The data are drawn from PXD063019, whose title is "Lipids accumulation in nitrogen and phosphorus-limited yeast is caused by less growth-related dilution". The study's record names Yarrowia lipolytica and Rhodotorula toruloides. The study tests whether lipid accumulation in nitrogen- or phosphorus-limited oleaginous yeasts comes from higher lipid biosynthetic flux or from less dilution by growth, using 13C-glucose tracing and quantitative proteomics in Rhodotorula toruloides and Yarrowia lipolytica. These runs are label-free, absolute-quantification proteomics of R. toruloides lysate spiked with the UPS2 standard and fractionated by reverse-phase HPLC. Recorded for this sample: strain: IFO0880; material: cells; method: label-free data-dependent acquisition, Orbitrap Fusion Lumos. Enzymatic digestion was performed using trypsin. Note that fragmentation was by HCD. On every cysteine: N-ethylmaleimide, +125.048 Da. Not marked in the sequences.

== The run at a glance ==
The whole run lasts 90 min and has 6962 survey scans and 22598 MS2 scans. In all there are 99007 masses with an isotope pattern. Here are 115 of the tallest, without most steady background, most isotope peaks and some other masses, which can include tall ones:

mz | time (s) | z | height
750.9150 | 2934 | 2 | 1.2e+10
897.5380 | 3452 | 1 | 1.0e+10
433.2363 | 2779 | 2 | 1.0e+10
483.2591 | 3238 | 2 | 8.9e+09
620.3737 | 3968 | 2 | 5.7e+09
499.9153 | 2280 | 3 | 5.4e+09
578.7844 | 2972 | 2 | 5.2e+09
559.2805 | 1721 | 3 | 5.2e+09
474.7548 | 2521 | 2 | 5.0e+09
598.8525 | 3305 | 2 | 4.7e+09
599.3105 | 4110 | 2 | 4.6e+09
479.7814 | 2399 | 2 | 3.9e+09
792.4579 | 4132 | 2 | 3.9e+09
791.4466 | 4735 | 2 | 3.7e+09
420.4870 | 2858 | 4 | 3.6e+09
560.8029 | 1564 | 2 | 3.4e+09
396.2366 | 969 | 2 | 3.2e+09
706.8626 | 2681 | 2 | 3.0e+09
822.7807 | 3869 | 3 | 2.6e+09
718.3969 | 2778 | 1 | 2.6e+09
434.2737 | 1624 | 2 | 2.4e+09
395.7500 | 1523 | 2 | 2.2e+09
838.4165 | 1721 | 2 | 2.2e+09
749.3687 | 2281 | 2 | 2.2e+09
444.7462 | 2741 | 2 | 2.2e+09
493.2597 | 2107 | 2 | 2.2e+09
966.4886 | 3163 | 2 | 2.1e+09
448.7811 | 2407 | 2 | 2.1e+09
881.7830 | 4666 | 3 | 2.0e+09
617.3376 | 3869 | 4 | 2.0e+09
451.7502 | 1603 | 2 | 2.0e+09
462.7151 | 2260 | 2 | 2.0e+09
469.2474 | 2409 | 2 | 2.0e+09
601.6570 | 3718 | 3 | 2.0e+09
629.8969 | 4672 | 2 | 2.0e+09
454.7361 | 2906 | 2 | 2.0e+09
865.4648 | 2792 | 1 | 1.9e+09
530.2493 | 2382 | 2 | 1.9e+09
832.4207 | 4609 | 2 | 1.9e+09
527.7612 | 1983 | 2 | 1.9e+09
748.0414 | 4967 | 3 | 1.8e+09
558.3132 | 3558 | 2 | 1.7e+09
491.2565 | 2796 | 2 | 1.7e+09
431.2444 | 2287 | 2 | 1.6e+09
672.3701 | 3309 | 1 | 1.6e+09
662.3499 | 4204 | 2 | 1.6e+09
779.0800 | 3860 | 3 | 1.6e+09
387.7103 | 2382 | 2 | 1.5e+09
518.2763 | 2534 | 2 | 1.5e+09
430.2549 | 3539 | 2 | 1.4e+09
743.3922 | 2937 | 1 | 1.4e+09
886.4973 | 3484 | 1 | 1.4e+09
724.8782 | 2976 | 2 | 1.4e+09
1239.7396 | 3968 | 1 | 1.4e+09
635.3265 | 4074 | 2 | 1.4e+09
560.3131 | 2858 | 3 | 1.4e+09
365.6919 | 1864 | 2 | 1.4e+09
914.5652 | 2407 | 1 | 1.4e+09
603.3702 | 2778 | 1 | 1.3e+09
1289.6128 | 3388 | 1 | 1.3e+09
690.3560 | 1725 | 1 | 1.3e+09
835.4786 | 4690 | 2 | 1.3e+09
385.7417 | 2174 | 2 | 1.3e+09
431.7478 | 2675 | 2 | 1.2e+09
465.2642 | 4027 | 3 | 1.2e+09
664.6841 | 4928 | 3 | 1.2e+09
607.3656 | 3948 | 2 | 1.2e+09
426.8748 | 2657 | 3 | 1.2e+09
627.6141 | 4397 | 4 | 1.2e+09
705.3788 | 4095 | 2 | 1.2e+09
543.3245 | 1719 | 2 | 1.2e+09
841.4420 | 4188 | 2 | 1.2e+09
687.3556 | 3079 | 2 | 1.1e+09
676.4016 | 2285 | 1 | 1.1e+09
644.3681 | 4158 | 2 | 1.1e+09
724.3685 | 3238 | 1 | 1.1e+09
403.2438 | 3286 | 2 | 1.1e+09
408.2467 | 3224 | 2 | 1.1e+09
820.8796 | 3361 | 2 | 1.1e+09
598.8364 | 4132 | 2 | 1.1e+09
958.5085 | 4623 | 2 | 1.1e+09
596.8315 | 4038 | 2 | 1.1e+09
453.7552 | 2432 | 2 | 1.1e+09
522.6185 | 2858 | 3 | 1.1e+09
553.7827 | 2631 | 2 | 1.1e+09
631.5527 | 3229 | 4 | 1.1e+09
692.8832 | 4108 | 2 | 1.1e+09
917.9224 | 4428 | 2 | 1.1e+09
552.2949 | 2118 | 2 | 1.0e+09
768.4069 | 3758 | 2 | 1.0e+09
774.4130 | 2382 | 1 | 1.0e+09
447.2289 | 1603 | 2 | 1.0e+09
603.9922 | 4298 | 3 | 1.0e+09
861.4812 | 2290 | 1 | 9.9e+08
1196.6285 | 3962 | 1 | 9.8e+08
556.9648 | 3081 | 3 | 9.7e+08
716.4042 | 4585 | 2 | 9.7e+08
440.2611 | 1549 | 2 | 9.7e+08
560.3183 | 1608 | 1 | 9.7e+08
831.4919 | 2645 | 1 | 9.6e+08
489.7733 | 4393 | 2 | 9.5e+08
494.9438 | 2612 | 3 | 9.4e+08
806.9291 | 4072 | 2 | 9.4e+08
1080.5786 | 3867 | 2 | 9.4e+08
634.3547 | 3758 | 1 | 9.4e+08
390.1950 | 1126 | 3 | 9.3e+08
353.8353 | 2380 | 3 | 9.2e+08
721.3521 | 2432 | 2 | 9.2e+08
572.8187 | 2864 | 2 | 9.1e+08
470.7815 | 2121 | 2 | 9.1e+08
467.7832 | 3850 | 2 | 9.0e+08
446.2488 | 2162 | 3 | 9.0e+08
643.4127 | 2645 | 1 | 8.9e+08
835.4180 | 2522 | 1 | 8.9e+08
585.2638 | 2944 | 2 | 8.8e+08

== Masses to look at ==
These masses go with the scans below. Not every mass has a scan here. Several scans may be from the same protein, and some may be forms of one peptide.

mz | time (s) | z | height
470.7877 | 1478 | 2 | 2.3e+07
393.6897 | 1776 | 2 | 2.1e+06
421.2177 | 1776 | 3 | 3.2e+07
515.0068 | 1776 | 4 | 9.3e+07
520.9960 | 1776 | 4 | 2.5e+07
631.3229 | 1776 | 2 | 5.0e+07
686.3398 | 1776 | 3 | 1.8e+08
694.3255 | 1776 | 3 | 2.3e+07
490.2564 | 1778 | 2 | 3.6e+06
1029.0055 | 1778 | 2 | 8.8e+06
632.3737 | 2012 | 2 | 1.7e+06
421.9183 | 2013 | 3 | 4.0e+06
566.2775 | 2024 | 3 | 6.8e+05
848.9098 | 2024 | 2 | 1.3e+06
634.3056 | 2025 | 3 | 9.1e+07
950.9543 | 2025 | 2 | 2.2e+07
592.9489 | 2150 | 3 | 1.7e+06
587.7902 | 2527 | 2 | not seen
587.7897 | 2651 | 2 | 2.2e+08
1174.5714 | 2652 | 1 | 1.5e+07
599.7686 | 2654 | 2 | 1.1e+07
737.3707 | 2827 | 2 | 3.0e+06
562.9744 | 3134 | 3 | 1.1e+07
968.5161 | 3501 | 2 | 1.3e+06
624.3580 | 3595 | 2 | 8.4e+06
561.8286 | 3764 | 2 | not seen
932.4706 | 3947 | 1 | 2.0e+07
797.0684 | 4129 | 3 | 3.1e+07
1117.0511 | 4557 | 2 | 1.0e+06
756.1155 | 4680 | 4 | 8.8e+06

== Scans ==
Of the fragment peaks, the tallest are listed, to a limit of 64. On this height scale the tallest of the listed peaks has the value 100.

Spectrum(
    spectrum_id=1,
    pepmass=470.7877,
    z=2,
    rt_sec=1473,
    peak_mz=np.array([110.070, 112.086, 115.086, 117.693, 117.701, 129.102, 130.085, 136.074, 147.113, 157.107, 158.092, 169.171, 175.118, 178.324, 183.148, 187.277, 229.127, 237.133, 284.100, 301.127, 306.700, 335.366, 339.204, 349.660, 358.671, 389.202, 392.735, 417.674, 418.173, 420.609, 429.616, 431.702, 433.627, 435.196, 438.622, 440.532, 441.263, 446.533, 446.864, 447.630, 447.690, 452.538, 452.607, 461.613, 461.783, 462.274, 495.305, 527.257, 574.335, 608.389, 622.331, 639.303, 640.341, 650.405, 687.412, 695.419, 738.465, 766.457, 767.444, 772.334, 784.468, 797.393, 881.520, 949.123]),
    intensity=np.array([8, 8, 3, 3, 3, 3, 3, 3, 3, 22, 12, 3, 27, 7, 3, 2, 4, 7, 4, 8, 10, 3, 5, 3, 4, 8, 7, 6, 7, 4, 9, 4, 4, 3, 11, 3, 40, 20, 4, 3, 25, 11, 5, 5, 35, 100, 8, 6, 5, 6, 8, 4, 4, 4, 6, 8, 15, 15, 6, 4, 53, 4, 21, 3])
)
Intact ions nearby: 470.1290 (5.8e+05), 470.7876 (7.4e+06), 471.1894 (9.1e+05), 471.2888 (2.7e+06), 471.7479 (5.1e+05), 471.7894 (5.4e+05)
Top hit: RPLQLSAR (prob. 98%)
Identified fragments:
* 112.086 = Imm-R-17
* 157.107 = y1-18
* 158.092 = y1-17
* 175.118 = y1
* 229.127 = y2-17
* 237.133 = b2-17
* 339.204 = b6-18^2
* 392.735 = y7^2
* 461.783 = precursor-18^2
* 462.274 = precursor-17^2
* 495.305 = b4
* 574.335 = y5
* 608.389 = b5
* 687.412 = y6
* 695.419 = b6
* 738.465 = a7
* 766.457 = b7
* 767.444 = y7-17
* 784.468 = y7

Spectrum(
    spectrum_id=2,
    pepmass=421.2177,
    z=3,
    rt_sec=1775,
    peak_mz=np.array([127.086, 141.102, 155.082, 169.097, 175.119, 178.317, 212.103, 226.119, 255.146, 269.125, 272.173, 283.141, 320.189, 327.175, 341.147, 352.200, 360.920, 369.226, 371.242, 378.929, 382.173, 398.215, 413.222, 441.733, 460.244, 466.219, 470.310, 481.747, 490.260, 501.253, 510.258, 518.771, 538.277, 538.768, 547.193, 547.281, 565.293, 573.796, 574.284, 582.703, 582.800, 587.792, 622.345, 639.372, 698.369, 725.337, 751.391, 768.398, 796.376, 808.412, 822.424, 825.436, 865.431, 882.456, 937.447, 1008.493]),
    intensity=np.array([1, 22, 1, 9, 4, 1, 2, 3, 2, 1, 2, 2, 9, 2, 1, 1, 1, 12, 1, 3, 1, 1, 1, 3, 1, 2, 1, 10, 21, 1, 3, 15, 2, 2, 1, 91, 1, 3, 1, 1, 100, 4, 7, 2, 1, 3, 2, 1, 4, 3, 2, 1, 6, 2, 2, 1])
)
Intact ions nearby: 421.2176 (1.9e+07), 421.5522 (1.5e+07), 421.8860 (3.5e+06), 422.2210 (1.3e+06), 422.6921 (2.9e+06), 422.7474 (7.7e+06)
Top hit: PAGGPGGEGGRPPR (prob. 99%)
Identified fragments:
* 127.086 = internal GP-28
* 141.102 = a2
* 155.082 = internal GP
* 169.097 = b2
* 175.119 = y1
* 212.103 = internal GGP
* 226.119 = b3
* 255.146 = y2-17
* 269.125 = internal GGPG
* 272.173 = y2
* 283.141 = b4
* 320.189 = y6^2
* 341.147 = internal PGGE
* 352.200 = y3-17
* 369.226 = y3
* 413.222 = y8^2
* 441.733 = y9^2
* 481.747 = y10-17^2
* 490.260 = y10^2
* 510.258 = y11-17^2
* 518.771 = y11^2
* 538.277 = y12-18^2
* 538.768 = y12-17^2
* 547.281 = y12^2
* 573.796 = y13-18^2
* 574.284 = y13-17^2
* 582.800 = y13^2
* 622.345 = y6-17
* 639.372 = y6
* 751.391 = y7-17
* 808.412 = y8-17
* 825.436 = y8
* 865.431 = y9-17
* 882.456 = y9

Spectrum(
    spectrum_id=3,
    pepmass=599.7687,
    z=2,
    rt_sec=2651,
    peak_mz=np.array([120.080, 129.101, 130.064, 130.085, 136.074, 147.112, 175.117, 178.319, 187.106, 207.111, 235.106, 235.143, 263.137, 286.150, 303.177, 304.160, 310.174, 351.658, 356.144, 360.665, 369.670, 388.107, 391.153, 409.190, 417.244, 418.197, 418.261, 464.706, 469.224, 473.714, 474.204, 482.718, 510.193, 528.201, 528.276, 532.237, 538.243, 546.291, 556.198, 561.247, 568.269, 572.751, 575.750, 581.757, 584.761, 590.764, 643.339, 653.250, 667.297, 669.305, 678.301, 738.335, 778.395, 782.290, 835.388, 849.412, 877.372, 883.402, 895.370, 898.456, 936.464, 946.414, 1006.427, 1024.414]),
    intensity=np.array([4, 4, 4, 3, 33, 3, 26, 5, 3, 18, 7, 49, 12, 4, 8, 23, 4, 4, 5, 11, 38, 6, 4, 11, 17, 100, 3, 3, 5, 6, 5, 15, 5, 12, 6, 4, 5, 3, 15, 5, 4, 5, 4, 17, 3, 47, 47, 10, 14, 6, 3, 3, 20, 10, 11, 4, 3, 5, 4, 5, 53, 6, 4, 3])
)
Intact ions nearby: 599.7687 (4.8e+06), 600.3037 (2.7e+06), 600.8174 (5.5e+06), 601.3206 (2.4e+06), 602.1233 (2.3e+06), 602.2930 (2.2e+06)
Top hit: unassigned

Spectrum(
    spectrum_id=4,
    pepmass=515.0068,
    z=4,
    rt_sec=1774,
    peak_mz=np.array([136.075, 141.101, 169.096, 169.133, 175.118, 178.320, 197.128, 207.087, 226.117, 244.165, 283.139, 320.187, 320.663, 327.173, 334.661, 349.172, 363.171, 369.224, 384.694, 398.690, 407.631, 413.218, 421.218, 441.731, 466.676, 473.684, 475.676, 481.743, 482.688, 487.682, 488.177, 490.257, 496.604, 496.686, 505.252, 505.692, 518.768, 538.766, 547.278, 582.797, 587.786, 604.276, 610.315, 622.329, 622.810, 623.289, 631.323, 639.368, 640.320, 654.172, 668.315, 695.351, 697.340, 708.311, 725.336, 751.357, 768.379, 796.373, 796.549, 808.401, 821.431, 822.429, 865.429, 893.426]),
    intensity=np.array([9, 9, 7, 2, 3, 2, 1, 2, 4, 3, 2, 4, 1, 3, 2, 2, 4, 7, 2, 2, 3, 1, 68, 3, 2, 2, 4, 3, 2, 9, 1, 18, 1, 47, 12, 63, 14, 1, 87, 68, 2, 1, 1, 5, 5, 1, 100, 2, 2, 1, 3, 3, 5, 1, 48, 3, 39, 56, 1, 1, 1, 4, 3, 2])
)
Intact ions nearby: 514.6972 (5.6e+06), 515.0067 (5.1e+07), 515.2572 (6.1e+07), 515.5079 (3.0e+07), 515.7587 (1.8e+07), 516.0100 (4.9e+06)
Relative to scan 2, this peptide measures about 795.37 Da heavier. The two peak together, so the shorter may have broken off the longer in the ion source. Shared peaks include that scan's y6, y6^2, y8^2, y9^2, y10^2, y11^2, y12^2 and y13^2.
Top hit: RGFSGYGAPAGGPGGEGGRPPR (prob. 99%)
Identified fragments:
* 136.075 = Imm-Y
* 141.101 = internal AP-28
* 169.096 = internal AP
* 175.118 = y1
* 226.117 = internal GAP
* 283.139 = internal PAGG
* 320.187 = y6^2
* 327.173 = y10^3
* 334.661 = b6^2
* 363.171 = b7^2
* 369.224 = y3
* 398.690 = b8^2
* 413.218 = y8^2
* 421.218 = y14^3
* 441.731 = y9^2
* 481.743 = y10-17^2
* 490.257 = y10^2
* 505.252 = b5
* 518.768 = y11^2
* 538.766 = y12-17^2
* 547.278 = y12^2
* 582.797 = y13^2
* 622.810 = y14-17^2
* 631.323 = y14^2
* 639.368 = y6
* 640.320 = a6
* 668.315 = b6
* 695.351 = y16^2
* 697.340 = a7
* 708.311 = b7-17
* 725.336 = b7
* 768.379 = a8
* 796.373 = b8
* 808.401 = y8-17
* 865.429 = y9-17
* 893.426 = b9

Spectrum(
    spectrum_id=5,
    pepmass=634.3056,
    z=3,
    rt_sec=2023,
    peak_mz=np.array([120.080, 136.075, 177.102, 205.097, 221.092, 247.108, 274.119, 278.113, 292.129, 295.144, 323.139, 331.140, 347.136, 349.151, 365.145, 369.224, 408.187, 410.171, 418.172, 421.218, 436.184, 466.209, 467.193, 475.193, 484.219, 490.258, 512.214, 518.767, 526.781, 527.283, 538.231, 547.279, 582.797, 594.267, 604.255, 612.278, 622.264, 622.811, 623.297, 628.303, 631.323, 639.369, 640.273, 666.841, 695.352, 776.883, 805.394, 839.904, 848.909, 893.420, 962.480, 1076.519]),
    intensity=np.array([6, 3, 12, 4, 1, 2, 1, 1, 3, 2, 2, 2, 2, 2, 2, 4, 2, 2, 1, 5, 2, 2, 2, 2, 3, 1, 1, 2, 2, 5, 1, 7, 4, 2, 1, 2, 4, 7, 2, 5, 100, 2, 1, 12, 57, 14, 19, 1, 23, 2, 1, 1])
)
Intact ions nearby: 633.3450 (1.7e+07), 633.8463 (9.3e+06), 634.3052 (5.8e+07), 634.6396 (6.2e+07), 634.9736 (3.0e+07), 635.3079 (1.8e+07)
Relative to scan 4, the neutral mass is about 156.10 Da lighter. The peaks in common include scan 4's y3, y6, y10^2, y11^2, y12^2, y13^2, y14^2 and y16^2. Moved by the same mass: scan 4's b5 to 349.151 (b4 here), b6 to 512.214 (b5 here), b8 to 640.273 (b7 here).
Top hit: GFSGYGAPAGGPGGEGGRPPR (prob. 99%)
Identified fragments:
* 120.080 = Imm-F
* 136.075 = Imm-Y
* 177.102 = a2
* 205.097 = b2
* 221.092 = internal GY
* 274.119 = b3-18
* 278.113 = internal GYG
* 292.129 = b3
* 331.140 = b4-18
* 349.151 = b4
* 365.145 = internal SGYG
* 369.224 = y3
* 484.219 = a5
* 490.258 = y10^2
* 512.214 = b5
* 518.767 = y11^2
* 547.279 = y12^2
* 582.797 = y13^2
* 612.278 = a7
* 622.264 = b7-18
* 622.811 = y14-17^2
* 628.303 = precursor-18^3
* 631.323 = y14^2
* 639.369 = y6
* 640.273 = b7
* 666.841 = y15^2
* 695.352 = y16^2
* 776.883 = y17^2
* 805.394 = y18^2
* 839.904 = y19-18^2
* 848.909 = y19^2
* 962.480 = y10-17
* 1076.519 = y12-17

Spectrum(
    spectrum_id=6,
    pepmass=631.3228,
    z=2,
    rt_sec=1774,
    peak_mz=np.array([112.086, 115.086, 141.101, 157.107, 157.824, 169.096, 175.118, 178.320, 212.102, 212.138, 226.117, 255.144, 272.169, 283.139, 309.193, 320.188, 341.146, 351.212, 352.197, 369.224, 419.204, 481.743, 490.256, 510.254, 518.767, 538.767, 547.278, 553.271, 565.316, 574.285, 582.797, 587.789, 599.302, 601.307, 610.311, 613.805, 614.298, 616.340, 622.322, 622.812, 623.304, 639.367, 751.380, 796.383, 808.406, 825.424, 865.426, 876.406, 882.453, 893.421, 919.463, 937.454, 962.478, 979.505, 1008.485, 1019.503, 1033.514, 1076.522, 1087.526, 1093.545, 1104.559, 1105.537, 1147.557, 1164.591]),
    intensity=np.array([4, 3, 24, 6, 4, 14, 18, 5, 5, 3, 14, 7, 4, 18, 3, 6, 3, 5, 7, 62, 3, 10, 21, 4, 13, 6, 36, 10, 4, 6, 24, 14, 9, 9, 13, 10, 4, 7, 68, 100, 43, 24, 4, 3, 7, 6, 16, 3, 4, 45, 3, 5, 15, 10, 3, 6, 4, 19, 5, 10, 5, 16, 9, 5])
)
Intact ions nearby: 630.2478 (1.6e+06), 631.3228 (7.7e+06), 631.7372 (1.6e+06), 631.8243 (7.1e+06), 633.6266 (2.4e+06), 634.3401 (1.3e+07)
The same neutral mass as scan 2, in a different charge state and at about the same time. Recurring here: scan 2's y3, y6, y8, y9, y10^2, y11^2, y12^2 and y13^2.
Top hit: PAGGPGGEGGRPPR (prob. 99%)
Identified fragments:
* 112.086 = Imm-R-17
* 141.101 = a2
* 157.107 = y1-18
* 169.096 = b2
* 175.118 = y1
* 212.102 = internal GGP
* 226.117 = b3
* 255.144 = y2-17
* 272.169 = y2
* 283.139 = b4
* 341.146 = internal PGGE
* 351.212 = y3-18
* 352.197 = y3-17
* 369.224 = y3
* 419.204 = b6-18
* 481.743 = y10-17^2
* 490.256 = y10^2
* 510.254 = y11-17^2
* 518.767 = y11^2
* 538.767 = y12-17^2
* 547.278 = y12^2
* 565.316 = y5-17
* 574.285 = y13-17^2
* 582.797 = y13^2
* 622.322 = precursor-18^2
* 622.812 = precursor-17^2
* 639.367 = y6
* 751.380 = y7-17
* 808.406 = y8-17
* 825.424 = y8
* 865.426 = y9-17
* 882.453 = y9
* 893.421 = b11
* 962.478 = y10-17
* 979.505 = y10
* 1019.503 = y11-17
* 1076.522 = y12-17
* 1087.526 = b13
* 1093.545 = y12
* 1147.557 = y13-17
* 1164.591 = y13

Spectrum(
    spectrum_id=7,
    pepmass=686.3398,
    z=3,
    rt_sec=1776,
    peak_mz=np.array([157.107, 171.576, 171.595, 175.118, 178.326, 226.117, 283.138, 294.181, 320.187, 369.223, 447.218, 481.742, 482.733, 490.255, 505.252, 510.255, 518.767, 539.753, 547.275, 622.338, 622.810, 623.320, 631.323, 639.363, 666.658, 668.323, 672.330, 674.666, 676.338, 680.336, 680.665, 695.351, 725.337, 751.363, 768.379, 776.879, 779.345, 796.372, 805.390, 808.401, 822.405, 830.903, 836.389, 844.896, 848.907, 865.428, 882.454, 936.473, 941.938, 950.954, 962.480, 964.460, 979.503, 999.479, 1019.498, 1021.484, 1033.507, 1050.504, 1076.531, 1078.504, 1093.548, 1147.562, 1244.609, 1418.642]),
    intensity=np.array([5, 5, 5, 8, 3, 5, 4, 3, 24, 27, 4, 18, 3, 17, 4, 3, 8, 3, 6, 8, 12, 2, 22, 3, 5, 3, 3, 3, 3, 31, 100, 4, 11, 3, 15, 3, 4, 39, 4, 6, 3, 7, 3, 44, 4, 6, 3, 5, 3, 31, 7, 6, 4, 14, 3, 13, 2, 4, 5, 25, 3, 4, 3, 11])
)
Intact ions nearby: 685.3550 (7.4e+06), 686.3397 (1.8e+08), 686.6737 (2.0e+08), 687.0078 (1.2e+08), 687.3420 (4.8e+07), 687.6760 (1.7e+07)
Same neutral mass as scan 4, in a different charge state and at about the same time. The peaks in common include that scan's y3, y6, y6^2, y10^2, y11^2, y12^2, y14^2 and y16^2.
Top hit: RGFSGYGAPAGGPGGEGGRPPR (prob. 99%)
Identified fragments:
* 157.107 = y1-18
* 175.118 = y1
* 226.117 = internal GAP
* 283.138 = internal PAGG
* 320.187 = y6^2
* 369.223 = y3
* 447.218 = b9^2
* 481.742 = y10-17^2
* 482.733 = b10^2
* 490.255 = y10^2
* 505.252 = b5
* 510.255 = y11-17^2
* 518.767 = y11^2
* 539.753 = b12^2
* 547.275 = y12^2
* 622.338 = y6-17
* 622.810 = y14-17^2
* 631.323 = y14^2
* 639.363 = y6
* 680.336 = precursor-18^3
* 680.665 = precursor-17^3
* 695.351 = y16^2
* 725.337 = b7
* 768.379 = a8
* 776.879 = y17^2
* 779.345 = b8-17
* 796.372 = b8
* 805.390 = y18^2
* 808.401 = y8-17
* 836.389 = b19-17^2
* 844.896 = b19^2
* 848.907 = y19^2
* 865.428 = y9-17
* 882.454 = y9
* 941.938 = b21^2
* 950.954 = y21^2
* 962.480 = y10-17
* 964.460 = b10
* 979.503 = y10
* 1019.498 = y11-17
* 1021.484 = b11
* 1050.504 = a12
* 1076.531 = y12-17
* 1078.504 = b12
* 1093.548 = y12
* 1147.562 = y13-17
* 1244.609 = y14-17
* 1418.642 = b16

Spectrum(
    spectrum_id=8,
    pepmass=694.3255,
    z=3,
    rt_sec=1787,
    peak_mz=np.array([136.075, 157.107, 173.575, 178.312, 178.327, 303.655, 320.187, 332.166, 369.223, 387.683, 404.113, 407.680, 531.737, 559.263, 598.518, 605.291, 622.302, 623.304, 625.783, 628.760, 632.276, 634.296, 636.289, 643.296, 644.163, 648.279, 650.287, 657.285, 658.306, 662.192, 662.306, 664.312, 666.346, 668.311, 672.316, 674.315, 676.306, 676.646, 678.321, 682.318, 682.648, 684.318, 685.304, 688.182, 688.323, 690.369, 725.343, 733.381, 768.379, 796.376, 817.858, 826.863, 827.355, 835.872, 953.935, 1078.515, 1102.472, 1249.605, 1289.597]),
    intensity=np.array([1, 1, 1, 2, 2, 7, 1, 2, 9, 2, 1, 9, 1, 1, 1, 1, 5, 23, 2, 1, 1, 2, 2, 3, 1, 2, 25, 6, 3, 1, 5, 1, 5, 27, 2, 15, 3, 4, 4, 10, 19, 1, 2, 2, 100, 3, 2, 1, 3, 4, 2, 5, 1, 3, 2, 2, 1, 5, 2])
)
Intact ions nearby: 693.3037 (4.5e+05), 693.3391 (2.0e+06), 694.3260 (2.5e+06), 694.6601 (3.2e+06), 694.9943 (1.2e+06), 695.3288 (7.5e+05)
Top hit: RGFSGYGAPAGGPGGEGGRPPR with an aluminium ion in place of three protons (+23.958 Da) (unlocalised) (prob. 40%)
Identified fragments:
* 136.075 = Imm-Y
* 157.107 = y1-18
* 320.187 = y6^2
* 369.223 = y3
* 387.683 = y7-18^2
* 559.263 = y12^2
* 634.296 = y14-18^2
* 636.289 = b15-18^2
* 643.296 = y14^2
* 668.311 = b6
* 688.323 = precursor-18^3
* 725.343 = b7
* 768.379 = a8
* 796.376 = b8
* 953.935 = b21^2
* 1078.515 = b12
* 1289.597 = b15

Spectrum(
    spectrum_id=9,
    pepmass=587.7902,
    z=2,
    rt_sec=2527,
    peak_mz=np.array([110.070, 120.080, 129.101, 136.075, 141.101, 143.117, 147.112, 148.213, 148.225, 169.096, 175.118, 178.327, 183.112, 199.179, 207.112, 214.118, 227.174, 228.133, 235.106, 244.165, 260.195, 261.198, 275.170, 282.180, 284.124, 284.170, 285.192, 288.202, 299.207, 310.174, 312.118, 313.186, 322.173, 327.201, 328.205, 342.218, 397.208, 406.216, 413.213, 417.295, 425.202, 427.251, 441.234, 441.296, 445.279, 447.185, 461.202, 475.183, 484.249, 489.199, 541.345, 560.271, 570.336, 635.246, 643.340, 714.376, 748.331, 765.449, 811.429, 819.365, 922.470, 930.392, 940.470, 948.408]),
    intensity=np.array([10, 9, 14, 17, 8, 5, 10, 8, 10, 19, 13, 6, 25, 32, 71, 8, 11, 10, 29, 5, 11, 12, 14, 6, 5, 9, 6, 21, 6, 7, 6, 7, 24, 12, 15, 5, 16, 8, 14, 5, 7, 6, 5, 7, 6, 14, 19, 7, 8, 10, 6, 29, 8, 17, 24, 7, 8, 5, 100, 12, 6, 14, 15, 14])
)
Top hit: SFEPAPEIER (prob. 98%)
Identified fragments:
* 120.080 = Imm-F
* 175.118 = y1
* 207.112 = a2
* 235.106 = b2
* 322.173 = y5^2
* 397.208 = y7-18^2
* 406.216 = y7^2
* 461.202 = b4
* 643.340 = y5
* 714.376 = y6
* 811.429 = y7
* 940.470 = y8

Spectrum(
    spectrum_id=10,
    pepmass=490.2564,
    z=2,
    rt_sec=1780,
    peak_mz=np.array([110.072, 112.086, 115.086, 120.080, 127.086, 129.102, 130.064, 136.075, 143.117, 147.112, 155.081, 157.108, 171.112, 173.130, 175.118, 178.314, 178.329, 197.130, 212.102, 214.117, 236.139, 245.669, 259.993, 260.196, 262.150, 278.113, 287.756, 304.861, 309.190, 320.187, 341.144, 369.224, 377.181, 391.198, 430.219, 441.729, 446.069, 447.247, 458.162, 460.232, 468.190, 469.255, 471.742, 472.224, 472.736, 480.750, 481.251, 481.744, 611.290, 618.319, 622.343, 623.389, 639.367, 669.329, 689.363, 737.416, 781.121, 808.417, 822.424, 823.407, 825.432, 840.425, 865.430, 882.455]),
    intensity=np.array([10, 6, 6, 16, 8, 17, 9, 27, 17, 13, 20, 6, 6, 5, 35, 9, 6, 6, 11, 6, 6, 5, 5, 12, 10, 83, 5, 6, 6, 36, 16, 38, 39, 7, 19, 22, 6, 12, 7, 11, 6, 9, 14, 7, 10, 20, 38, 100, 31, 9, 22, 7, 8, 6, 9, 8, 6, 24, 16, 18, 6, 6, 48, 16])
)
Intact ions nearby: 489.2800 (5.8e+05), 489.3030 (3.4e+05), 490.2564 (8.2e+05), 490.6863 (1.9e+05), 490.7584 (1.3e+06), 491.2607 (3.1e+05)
Against scan 6, the neutral mass is about 282.13 Da lighter. The two peak together, so the shorter may have broken off the longer in the ion source. The peaks in common include scan 6's y1, y3, y6, y8 and y9. Moved by the same mass, divided by the ion's charge: that scan's b11 to 611.290 (b7 here), y13^2 to 441.729 (y9^2 here).
Top hit: PGGEGGRPPR (prob. 99%)
Identified fragments:
* 112.086 = Imm-R-17
* 127.086 = a2
* 155.081 = b2
* 157.108 = y1-18
* 175.118 = y1
* 212.102 = b3
* 320.187 = y6^2
* 341.144 = b4
* 369.224 = y3
* 441.729 = y9^2
* 481.251 = precursor-18^2
* 481.744 = precursor-17^2
* 611.290 = b7
* 622.343 = y6-17
* 639.367 = y6
* 825.432 = y8
* 865.430 = y9-17
* 882.455 = y9

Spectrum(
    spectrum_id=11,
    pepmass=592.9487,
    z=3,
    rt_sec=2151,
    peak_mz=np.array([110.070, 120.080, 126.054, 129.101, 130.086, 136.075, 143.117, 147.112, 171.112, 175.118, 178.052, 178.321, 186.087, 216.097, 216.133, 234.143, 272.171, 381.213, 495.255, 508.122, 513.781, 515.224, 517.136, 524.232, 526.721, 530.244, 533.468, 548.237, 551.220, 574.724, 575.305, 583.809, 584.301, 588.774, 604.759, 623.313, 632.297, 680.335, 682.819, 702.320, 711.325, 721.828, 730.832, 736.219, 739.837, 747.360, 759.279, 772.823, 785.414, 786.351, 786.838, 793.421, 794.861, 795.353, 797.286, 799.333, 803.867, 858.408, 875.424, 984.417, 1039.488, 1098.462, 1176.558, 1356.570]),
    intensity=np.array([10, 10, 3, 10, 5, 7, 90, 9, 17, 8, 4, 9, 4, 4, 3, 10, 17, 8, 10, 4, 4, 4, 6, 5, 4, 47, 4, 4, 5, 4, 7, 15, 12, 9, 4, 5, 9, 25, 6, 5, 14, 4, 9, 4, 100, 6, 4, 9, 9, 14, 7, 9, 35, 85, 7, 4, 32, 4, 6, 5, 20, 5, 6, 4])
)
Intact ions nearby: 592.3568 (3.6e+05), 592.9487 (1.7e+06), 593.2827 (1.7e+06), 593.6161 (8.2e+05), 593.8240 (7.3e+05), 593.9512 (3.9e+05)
Top hit: none found

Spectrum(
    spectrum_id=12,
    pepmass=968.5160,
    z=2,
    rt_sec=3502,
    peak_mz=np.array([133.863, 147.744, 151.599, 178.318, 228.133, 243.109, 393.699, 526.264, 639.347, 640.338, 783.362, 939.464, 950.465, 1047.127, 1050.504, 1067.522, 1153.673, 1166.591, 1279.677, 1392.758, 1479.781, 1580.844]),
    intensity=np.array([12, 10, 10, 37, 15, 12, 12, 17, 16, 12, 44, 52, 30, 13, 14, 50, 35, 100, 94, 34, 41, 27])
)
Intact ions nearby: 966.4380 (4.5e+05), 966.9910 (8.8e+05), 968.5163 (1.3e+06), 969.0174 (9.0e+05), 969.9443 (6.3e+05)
Top hit: LNQTSIIVQRPGVYYGQ (prob. 99%)
Identified fragments:
* 228.133 = b2
* 243.109 = internal NQ
* 526.264 = b5-18
* 639.347 = b6-18
* 640.338 = y11^2
* 783.362 = y7
* 939.464 = y8
* 1050.504 = y9-17
* 1067.522 = y9
* 1153.673 = b10
* 1166.591 = y10
* 1279.677 = y11
* 1392.758 = y12
* 1479.781 = y13
* 1580.844 = y14

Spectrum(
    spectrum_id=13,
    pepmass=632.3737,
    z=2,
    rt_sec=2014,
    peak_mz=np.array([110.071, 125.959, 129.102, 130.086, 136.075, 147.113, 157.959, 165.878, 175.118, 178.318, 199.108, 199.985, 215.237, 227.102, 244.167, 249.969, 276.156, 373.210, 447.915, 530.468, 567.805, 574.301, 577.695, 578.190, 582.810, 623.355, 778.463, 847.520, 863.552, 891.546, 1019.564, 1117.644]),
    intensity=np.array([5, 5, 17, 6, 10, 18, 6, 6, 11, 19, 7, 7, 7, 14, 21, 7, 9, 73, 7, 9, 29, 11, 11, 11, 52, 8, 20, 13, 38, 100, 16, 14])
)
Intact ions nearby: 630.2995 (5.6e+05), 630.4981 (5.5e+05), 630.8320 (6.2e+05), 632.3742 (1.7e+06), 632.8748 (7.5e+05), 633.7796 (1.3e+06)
Top hit: LAARPAPTLPEK (prob. 90%)
Identified fragments:
* 129.102 = y1-18
* 130.086 = y1-17
* 147.113 = y1
* 199.108 = internal PT
* 227.102 = internal PE
* 276.156 = y2
* 373.210 = y3
* 778.463 = b8
* 863.552 = a9
* 891.546 = b9
* 1117.644 = b11

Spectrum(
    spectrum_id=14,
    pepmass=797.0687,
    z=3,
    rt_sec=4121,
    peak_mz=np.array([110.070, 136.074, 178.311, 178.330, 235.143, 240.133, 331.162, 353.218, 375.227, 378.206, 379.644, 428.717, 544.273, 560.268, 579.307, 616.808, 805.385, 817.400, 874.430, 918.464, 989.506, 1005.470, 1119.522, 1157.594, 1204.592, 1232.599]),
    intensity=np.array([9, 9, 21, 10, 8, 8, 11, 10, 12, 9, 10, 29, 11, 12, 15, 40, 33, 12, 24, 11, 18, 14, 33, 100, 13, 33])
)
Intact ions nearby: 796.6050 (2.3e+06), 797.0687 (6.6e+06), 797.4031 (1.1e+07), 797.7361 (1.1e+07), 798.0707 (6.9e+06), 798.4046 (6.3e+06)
Top hit: RASSAATATGMNLPAALGQAGDMVK (prob. 90%)
Identified fragments:
* 240.133 = internal PAA
* 331.162 = internal SAAT
* 353.218 = internal LPAA
* 428.717 = b10-18^2
* 560.268 = b12^2
* 579.307 = y12^2
* 616.808 = b13^2
* 805.385 = y8
* 817.400 = b9
* 874.430 = b10
* 918.464 = y9
* 989.506 = y10
* 1005.470 = b11
* 1119.522 = b12
* 1157.594 = y12
* 1232.599 = b13

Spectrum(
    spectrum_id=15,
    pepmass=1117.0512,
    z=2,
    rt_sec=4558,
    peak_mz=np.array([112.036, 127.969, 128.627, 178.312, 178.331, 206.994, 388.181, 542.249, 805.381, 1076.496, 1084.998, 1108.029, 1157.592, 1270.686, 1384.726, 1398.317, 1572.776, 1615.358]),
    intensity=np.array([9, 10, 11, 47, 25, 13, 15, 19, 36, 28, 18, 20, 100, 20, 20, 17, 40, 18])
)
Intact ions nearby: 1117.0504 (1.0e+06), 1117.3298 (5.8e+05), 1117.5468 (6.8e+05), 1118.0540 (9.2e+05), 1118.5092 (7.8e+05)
Against scan 14, the neutral mass is about 156.10 Da lighter. Shared peaks include scan 14's y8 and y12. Shifted by that mass: that scan's b13 to 1076.496 (b12 here).
Top hit: ASSAATATGMNLPAALGQAGDMVK (prob. 90%)
Identified fragments:
* 388.181 = b5
* 542.249 = b7-18
* 805.381 = y8
* 1076.496 = b12
* 1108.029 = precursor-18^2
* 1157.592 = y12
* 1270.686 = y13
* 1384.726 = y14
* 1572.776 = y16

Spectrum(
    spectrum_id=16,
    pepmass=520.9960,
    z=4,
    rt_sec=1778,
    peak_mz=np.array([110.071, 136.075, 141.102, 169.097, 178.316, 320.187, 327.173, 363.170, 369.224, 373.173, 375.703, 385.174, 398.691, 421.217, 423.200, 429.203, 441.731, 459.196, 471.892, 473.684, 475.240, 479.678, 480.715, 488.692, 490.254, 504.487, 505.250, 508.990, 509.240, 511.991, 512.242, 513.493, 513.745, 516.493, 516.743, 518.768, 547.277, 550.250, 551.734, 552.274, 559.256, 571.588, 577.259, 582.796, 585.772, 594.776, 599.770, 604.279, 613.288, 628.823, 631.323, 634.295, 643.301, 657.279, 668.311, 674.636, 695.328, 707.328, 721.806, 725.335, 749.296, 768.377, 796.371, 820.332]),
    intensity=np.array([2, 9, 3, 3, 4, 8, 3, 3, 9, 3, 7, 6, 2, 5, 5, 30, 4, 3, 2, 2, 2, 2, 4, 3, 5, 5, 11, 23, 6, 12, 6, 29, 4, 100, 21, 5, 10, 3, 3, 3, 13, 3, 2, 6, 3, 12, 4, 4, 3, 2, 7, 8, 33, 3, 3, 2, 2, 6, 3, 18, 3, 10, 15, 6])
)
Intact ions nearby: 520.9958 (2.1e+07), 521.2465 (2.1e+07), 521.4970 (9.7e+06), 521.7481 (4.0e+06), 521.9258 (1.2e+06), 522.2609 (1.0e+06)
Top hit: unknown

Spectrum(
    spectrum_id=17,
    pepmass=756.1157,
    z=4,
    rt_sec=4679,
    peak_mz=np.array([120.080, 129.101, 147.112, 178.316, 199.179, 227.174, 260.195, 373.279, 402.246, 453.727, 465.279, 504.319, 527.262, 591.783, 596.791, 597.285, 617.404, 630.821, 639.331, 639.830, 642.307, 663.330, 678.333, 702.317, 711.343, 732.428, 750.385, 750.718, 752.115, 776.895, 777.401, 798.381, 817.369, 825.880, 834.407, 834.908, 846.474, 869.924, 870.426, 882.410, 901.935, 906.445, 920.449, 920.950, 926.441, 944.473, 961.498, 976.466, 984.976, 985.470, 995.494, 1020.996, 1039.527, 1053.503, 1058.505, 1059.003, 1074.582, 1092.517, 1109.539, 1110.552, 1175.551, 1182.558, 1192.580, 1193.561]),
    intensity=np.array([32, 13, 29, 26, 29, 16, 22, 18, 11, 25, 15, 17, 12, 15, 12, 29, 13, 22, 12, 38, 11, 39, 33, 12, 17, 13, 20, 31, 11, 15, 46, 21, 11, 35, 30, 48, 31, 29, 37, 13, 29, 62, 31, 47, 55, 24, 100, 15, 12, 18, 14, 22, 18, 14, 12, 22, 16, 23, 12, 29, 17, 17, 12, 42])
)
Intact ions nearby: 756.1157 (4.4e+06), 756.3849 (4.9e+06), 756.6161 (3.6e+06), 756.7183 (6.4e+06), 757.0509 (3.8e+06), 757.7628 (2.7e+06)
Top hit: PRGFGYVEFETADNLSQALGASGHDLGGR (prob. 99%)
Identified fragments:
* 120.080 = Imm-F
* 402.246 = y4
* 453.727 = b8^2
* 527.262 = b9^2
* 591.783 = b10^2
* 642.307 = b11^2
* 663.330 = y14^2
* 678.333 = b6
* 711.343 = y7
* 776.895 = y16^2
* 777.401 = b7
* 798.381 = y8
* 834.407 = y17^2
* 834.908 = y17^2 isotope
* 869.924 = y18^2
* 870.426 = y18^2 isotope
* 906.445 = b8
* 920.449 = y19^2
* 920.950 = y19^2 isotope
* 926.441 = y10
* 976.466 = y20-17^2
* 984.976 = y20^2
* 985.470 = y20^2 isotope
* 1039.527 = y11
* 1053.503 = b9
* 1058.505 = y21^2
* 1059.003 = y21^2 isotope
* 1110.552 = y12
* 1175.551 = b23-18^2
* 1182.558 = b10

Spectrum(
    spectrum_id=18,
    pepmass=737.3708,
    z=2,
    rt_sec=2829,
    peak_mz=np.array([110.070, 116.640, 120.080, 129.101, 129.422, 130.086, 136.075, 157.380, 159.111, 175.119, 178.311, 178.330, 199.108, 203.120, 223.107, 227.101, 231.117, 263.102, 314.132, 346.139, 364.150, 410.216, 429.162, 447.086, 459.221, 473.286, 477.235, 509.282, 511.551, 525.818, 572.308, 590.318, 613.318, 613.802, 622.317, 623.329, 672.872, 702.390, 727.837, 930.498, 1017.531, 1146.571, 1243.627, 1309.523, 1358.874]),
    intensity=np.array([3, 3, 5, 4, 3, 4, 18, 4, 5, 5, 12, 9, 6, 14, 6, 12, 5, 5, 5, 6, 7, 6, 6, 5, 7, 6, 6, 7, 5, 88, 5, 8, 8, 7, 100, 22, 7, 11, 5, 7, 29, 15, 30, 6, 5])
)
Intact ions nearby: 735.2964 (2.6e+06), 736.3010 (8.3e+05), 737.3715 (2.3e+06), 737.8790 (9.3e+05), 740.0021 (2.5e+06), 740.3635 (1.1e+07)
Top hit: MVPESDLTQGQLR (prob. 99%)
Identified fragments:
* 175.119 = y1
* 199.108 = internal PE-28
* 203.120 = a2
* 227.101 = internal PE
* 231.117 = b2
* 314.132 = internal PES
* 429.162 = internal PESD
* 473.286 = y4
* 613.318 = y11-18^2
* 613.802 = y11-17^2
* 622.317 = y11^2
* 702.390 = y6
* 930.498 = y8
* 1017.531 = y9
* 1146.571 = y10
* 1243.627 = y11

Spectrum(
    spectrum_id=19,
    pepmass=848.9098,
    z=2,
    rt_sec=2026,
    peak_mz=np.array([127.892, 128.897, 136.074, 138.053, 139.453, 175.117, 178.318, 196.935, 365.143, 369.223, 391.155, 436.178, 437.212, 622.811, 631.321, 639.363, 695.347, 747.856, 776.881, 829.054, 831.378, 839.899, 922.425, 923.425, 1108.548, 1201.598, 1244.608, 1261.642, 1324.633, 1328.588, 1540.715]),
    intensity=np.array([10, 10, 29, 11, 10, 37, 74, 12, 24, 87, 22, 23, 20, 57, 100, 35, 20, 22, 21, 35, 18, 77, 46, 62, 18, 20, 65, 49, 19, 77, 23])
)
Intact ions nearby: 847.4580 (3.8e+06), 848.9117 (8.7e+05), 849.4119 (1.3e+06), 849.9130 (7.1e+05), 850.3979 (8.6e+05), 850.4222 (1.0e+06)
Compared with scan 5, this peptide measures about 204.09 Da lighter. The two peak together, so the shorter may have broken off the longer in the ion source. Shared peaks include that scan's y3, y6, y14^2, y16^2 and y17^2. Shifted by that mass: scan 5's b7 to 436.178 (b5 here).
Top hit: SGYGAPAGGPGGEGGRPPR (prob. 90%)
Identified fragments:
* 136.074 = Imm-Y
* 175.117 = y1
* 365.143 = b4
* 369.223 = y3
* 436.178 = b5
* 437.212 = internal PAGGPG
* 622.811 = y14-17^2
* 631.321 = y14^2
* 639.363 = y6
* 695.347 = y16^2
* 776.881 = y17^2
* 839.899 = precursor-18^2
* 1244.608 = y14-17
* 1261.642 = y14
* 1328.588 = b16

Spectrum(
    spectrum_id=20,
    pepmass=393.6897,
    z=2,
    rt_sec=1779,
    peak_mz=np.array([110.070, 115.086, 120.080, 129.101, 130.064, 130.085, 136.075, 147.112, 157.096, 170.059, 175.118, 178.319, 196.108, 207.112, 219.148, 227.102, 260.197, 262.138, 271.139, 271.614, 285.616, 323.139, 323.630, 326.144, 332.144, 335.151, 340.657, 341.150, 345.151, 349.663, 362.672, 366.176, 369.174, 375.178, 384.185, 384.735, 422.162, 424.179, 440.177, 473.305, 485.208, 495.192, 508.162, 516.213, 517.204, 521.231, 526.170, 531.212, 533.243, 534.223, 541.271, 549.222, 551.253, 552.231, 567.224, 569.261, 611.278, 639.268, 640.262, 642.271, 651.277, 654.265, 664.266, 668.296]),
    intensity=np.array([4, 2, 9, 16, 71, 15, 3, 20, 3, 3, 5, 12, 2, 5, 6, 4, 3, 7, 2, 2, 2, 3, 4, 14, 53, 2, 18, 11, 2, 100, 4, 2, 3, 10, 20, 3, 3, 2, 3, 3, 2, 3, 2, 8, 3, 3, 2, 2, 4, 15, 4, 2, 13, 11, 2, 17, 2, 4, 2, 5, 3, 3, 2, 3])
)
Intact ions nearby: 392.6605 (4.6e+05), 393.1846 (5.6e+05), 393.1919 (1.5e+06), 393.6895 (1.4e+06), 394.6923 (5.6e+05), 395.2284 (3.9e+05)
Top hit: no confident match

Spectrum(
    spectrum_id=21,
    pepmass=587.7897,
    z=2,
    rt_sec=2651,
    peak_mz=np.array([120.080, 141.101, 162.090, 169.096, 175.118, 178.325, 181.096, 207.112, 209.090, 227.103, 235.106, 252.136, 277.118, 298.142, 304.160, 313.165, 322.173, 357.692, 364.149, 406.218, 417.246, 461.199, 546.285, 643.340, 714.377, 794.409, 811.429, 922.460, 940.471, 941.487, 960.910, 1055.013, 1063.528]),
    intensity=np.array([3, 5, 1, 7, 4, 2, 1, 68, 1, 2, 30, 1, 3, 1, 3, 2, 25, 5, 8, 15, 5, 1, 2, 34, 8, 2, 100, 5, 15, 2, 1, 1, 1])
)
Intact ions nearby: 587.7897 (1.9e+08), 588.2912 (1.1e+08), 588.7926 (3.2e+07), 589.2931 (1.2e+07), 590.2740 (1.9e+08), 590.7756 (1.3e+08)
Same precursor as scan 9, but 2 min later. The peaks in common include scan 9's b4, y1, y5, y5^2, y6, y7, y7^2 and y8.
Top hit: SFEPAPEIER (prob. 99%)
Identified fragments:
* 120.080 = Imm-F
* 141.101 = internal PA-28
* 169.096 = internal PA
* 175.118 = y1
* 207.112 = a2
* 209.090 = internal EP-18
* 227.103 = internal EP
* 235.106 = b2
* 277.118 = internal FE
* 304.160 = y2
* 313.165 = y5-18^2
* 322.173 = y5^2
* 357.692 = y6^2
* 364.149 = b3
* 406.218 = y7^2
* 417.246 = y3
* 461.199 = b4
* 546.285 = y4
* 643.340 = y5
* 714.377 = y6
* 794.409 = y7-17
* 811.429 = y7
* 922.460 = y8-18
* 940.471 = y8

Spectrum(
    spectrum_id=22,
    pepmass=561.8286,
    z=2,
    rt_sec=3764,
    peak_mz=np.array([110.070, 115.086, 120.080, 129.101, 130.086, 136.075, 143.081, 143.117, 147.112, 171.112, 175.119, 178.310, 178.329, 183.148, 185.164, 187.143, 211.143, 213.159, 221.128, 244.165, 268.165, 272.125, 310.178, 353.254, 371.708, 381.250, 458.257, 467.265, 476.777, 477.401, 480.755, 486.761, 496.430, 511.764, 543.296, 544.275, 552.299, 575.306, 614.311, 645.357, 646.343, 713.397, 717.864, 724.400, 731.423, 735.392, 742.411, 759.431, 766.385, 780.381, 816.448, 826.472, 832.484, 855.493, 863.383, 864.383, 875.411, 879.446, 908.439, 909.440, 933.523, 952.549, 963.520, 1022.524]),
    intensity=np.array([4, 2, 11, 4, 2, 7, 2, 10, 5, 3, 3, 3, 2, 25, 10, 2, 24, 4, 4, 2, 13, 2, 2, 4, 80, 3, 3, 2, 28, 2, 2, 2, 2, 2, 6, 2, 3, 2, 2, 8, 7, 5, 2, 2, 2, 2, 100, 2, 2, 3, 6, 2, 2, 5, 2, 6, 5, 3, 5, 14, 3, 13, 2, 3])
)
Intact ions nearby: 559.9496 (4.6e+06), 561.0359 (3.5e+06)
Top hit: GLPLPPIGSGSK (prob. 99%)
Identified fragments:
* 129.101 = y1-18
* 130.086 = y1-17
* 143.117 = a2
* 147.112 = y1
* 171.112 = b2
* 183.148 = internal LP-28
* 211.143 = internal LP
* 268.165 = b3
* 353.254 = a4
* 371.708 = y8^2
* 381.250 = b4
* 476.777 = y10^2
* 645.357 = y7
* 724.400 = y8-18
* 742.411 = y8
* 832.484 = b9
* 855.493 = y9
* 952.549 = y10

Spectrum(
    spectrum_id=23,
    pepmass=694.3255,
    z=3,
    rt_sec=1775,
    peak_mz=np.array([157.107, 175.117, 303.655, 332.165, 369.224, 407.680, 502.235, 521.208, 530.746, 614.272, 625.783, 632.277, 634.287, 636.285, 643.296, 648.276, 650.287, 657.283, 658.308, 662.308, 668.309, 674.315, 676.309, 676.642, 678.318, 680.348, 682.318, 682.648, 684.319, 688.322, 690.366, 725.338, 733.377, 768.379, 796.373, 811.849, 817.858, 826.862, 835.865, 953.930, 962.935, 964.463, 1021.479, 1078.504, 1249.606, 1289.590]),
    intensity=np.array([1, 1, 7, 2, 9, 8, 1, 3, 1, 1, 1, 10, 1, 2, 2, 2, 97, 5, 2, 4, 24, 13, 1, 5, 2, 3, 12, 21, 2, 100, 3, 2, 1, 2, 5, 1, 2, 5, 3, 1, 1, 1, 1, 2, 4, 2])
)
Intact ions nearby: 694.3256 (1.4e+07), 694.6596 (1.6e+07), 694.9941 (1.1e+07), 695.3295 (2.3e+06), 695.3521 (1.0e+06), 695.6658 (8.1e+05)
Top hit: none found

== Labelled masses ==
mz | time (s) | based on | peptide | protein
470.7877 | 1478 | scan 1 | RPLQLSAR | BY PROTMAP: gi|472581792|gb|EMS19507.1| translation initiation factor eIF-4B [Rhodosporidium toruloides NP11] gi|647402528|emb|CDR48761.1| RHTO0S20e00826g1_1 [Rhodosporidium toruloides] (A0A0K3CMK3)
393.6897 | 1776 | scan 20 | unknown | -
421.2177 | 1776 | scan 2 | PAGGPGGEGGRPPR | BY PROTMAP: gi|472581792|gb|EMS19507.1| translation initiation factor eIF-4B [Rhodosporidium toruloides NP11] gi|647402528|emb|CDR48761.1| RHTO0S20e00826g1_1 [Rhodosporidium toruloides] (A0A0K3CMK3)
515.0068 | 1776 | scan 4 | RGFSGYGAPAGGPGGEGGRPPR | BY PROTMAP: gi|472581792|gb|EMS19507.1| translation initiation factor eIF-4B [Rhodosporidium toruloides NP11] gi|647402528|emb|CDR48761.1| RHTO0S20e00826g1_1 [Rhodosporidium toruloides] (A0A0K3CMK3)
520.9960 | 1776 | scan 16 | unknown | -
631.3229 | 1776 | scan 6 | PAGGPGGEGGRPPR | BY PROTMAP: gi|472581792|gb|EMS19507.1| translation initiation factor eIF-4B [Rhodosporidium toruloides NP11] gi|647402528|emb|CDR48761.1| RHTO0S20e00826g1_1 [Rhodosporidium toruloides] (A0A0K3CMK3)
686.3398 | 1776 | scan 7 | RGFSGYGAPAGGPGGEGGRPPR | BY PROTMAP: gi|472581792|gb|EMS19507.1| translation initiation factor eIF-4B [Rhodosporidium toruloides NP11] gi|647402528|emb|CDR48761.1| RHTO0S20e00826g1_1 [Rhodosporidium toruloides] (A0A0K3CMK3)
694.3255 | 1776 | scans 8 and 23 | RGFSGYGAPAGGPGGEGGRPPR, carrying an aluminium ion in place of three protons (+23.958 Da) at an undetermined site (only a guess) | BY PROTMAP: gi|472581792|gb|EMS19507.1| translation initiation factor eIF-4B [Rhodosporidium toruloides NP11] gi|647402528|emb|CDR48761.1| RHTO0S20e00826g1_1 [Rhodosporidium toruloides] (A0A0K3CMK3), if the peptide is right
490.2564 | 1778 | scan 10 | PGGEGGRPPR | BY PROTMAP: gi|472581792|gb|EMS19507.1| translation initiation factor eIF-4B [Rhodosporidium toruloides NP11] gi|647402528|emb|CDR48761.1| RHTO0S20e00826g1_1 [Rhodosporidium toruloides] (A0A0K3CMK3)
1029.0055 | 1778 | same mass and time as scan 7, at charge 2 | RGFSGYGAPAGGPGGEGGRPPR | BY PROTMAP: gi|472581792|gb|EMS19507.1| translation initiation factor eIF-4B [Rhodosporidium toruloides NP11] gi|647402528|emb|CDR48761.1| RHTO0S20e00826g1_1 [Rhodosporidium toruloides] (A0A0K3CMK3)
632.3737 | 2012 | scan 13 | LAARPAPTLPEK | BY PROTMAP: gi|472581792|gb|EMS19507.1| translation initiation factor eIF-4B [Rhodosporidium toruloides NP11] gi|647402528|emb|CDR48761.1| RHTO0S20e00826g1_1 [Rhodosporidium toruloides] (A0A0K3CMK3)
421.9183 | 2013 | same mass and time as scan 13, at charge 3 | LAARPAPTLPEK | BY PROTMAP: gi|472581792|gb|EMS19507.1| translation initiation factor eIF-4B [Rhodosporidium toruloides NP11] gi|647402528|emb|CDR48761.1| RHTO0S20e00826g1_1 [Rhodosporidium toruloides] (A0A0K3CMK3)
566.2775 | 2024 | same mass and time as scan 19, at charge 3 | SGYGAPAGGPGGEGGRPPR | BY PROTMAP: gi|472581792|gb|EMS19507.1| translation initiation factor eIF-4B [Rhodosporidium toruloides NP11] gi|647402528|emb|CDR48761.1| RHTO0S20e00826g1_1 [Rhodosporidium toruloides] (A0A0K3CMK3)
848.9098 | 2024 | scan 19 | SGYGAPAGGPGGEGGRPPR | BY PROTMAP: gi|472581792|gb|EMS19507.1| translation initiation factor eIF-4B [Rhodosporidium toruloides NP11] gi|647402528|emb|CDR48761.1| RHTO0S20e00826g1_1 [Rhodosporidium toruloides] (A0A0K3CMK3)
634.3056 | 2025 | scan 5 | GFSGYGAPAGGPGGEGGRPPR | BY PROTMAP: gi|472581792|gb|EMS19507.1| translation initiation factor eIF-4B [Rhodosporidium toruloides NP11] gi|647402528|emb|CDR48761.1| RHTO0S20e00826g1_1 [Rhodosporidium toruloides] (A0A0K3CMK3)
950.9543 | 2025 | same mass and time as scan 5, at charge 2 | GFSGYGAPAGGPGGEGGRPPR | BY PROTMAP: gi|472581792|gb|EMS19507.1| translation initiation factor eIF-4B [Rhodosporidium toruloides NP11] gi|647402528|emb|CDR48761.1| RHTO0S20e00826g1_1 [Rhodosporidium toruloides] (A0A0K3CMK3)
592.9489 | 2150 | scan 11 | unknown | -
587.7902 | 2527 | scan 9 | SFEPAPEIER | BY PROTMAP: gi|472581792|gb|EMS19507.1| translation initiation factor eIF-4B [Rhodosporidium toruloides NP11] gi|647402528|emb|CDR48761.1| RHTO0S20e00826g1_1 [Rhodosporidium toruloides] (A0A0K3CMK3)
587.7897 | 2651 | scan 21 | SFEPAPEIER | BY PROTMAP: gi|472581792|gb|EMS19507.1| translation initiation factor eIF-4B [Rhodosporidium toruloides NP11] gi|647402528|emb|CDR48761.1| RHTO0S20e00826g1_1 [Rhodosporidium toruloides] (A0A0K3CMK3)
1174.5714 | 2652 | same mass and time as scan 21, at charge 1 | SFEPAPEIER | BY PROTMAP: gi|472581792|gb|EMS19507.1| translation initiation factor eIF-4B [Rhodosporidium toruloides NP11] gi|647402528|emb|CDR48761.1| RHTO0S20e00826g1_1 [Rhodosporidium toruloides] (A0A0K3CMK3)
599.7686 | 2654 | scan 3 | unknown | -
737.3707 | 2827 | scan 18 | MVPESDLTQGQLR | Cytochrome c oxidase subunit 2 (A0A0K3CCV0)
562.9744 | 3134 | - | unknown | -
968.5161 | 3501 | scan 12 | LNQTSIIVQRPGVYYGQ | Cytochrome c oxidase subunit 2 (A0A0K3CCV0)
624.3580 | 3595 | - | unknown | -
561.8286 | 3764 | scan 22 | GLPLPPIGSGSK | BY PROTMAP: gi|647396754|emb|CDR39251.1| RHTO0S04e03246g1_1 [Rhodosporidium toruloides] (A0A0K3CK11)
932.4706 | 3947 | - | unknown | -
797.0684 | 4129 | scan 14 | RASSAATATGMNLPAALGQAGDMVK | BY PROTMAP: gi|647396754|emb|CDR39251.1| RHTO0S04e03246g1_1 [Rhodosporidium toruloides] (A0A0K3CK11)
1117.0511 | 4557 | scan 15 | ASSAATATGMNLPAALGQAGDMVK | BY PROTMAP: gi|647396754|emb|CDR39251.1| RHTO0S04e03246g1_1 [Rhodosporidium toruloides] (A0A0K3CK11)
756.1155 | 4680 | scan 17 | PRGFGYVEFETADNLSQALGASGHDLGGR | BY PROTMAP: gi|472581792|gb|EMS19507.1| translation initiation factor eIF-4B [Rhodosporidium toruloides NP11] gi|647402528|emb|CDR48761.1| RHTO0S20e00826g1_1 [Rhodosporidium toruloides] (A0A0K3CMK3)

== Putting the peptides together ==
- Scans 1, 2, 4, 5, 6, 7, 9, 10, 13, 17, 19 and 21: 9 peptides of BY PROTMAP: gi|472581792|gb|EMS19507.1| translation initiation factor eIF-4B [Rhodosporidium toruloides NP11] gi|647402528|emb|CDR48761.1| RHTO0S20e00826g1_1 [Rhodosporidium toruloides] (FGENESH: predicted gene_15.31, A0A0K3CMK3). These scans cover residues 132-160, 240-271, 343-350 and 397-408 of its 501 residues. Scan 8 may belong here too.
- Scans 12 and 18: 2 peptides of Cytochrome c oxidase subunit 2 (FGENESH: predicted gene_4.2, A0A0K3CCV0). These scans cover residues 111-123 and 168-184 of its 188 residues.
- Scans 14, 15 and 22: 3 peptides of BY PROTMAP: gi|647396754|emb|CDR39251.1| RHTO0S04e03246g1_1 [Rhodosporidium toruloides] (FGENESH: predicted gene_9.224, A0A0K3CK11). These scans cover residues 281-305 and 621-632 of its 819 residues.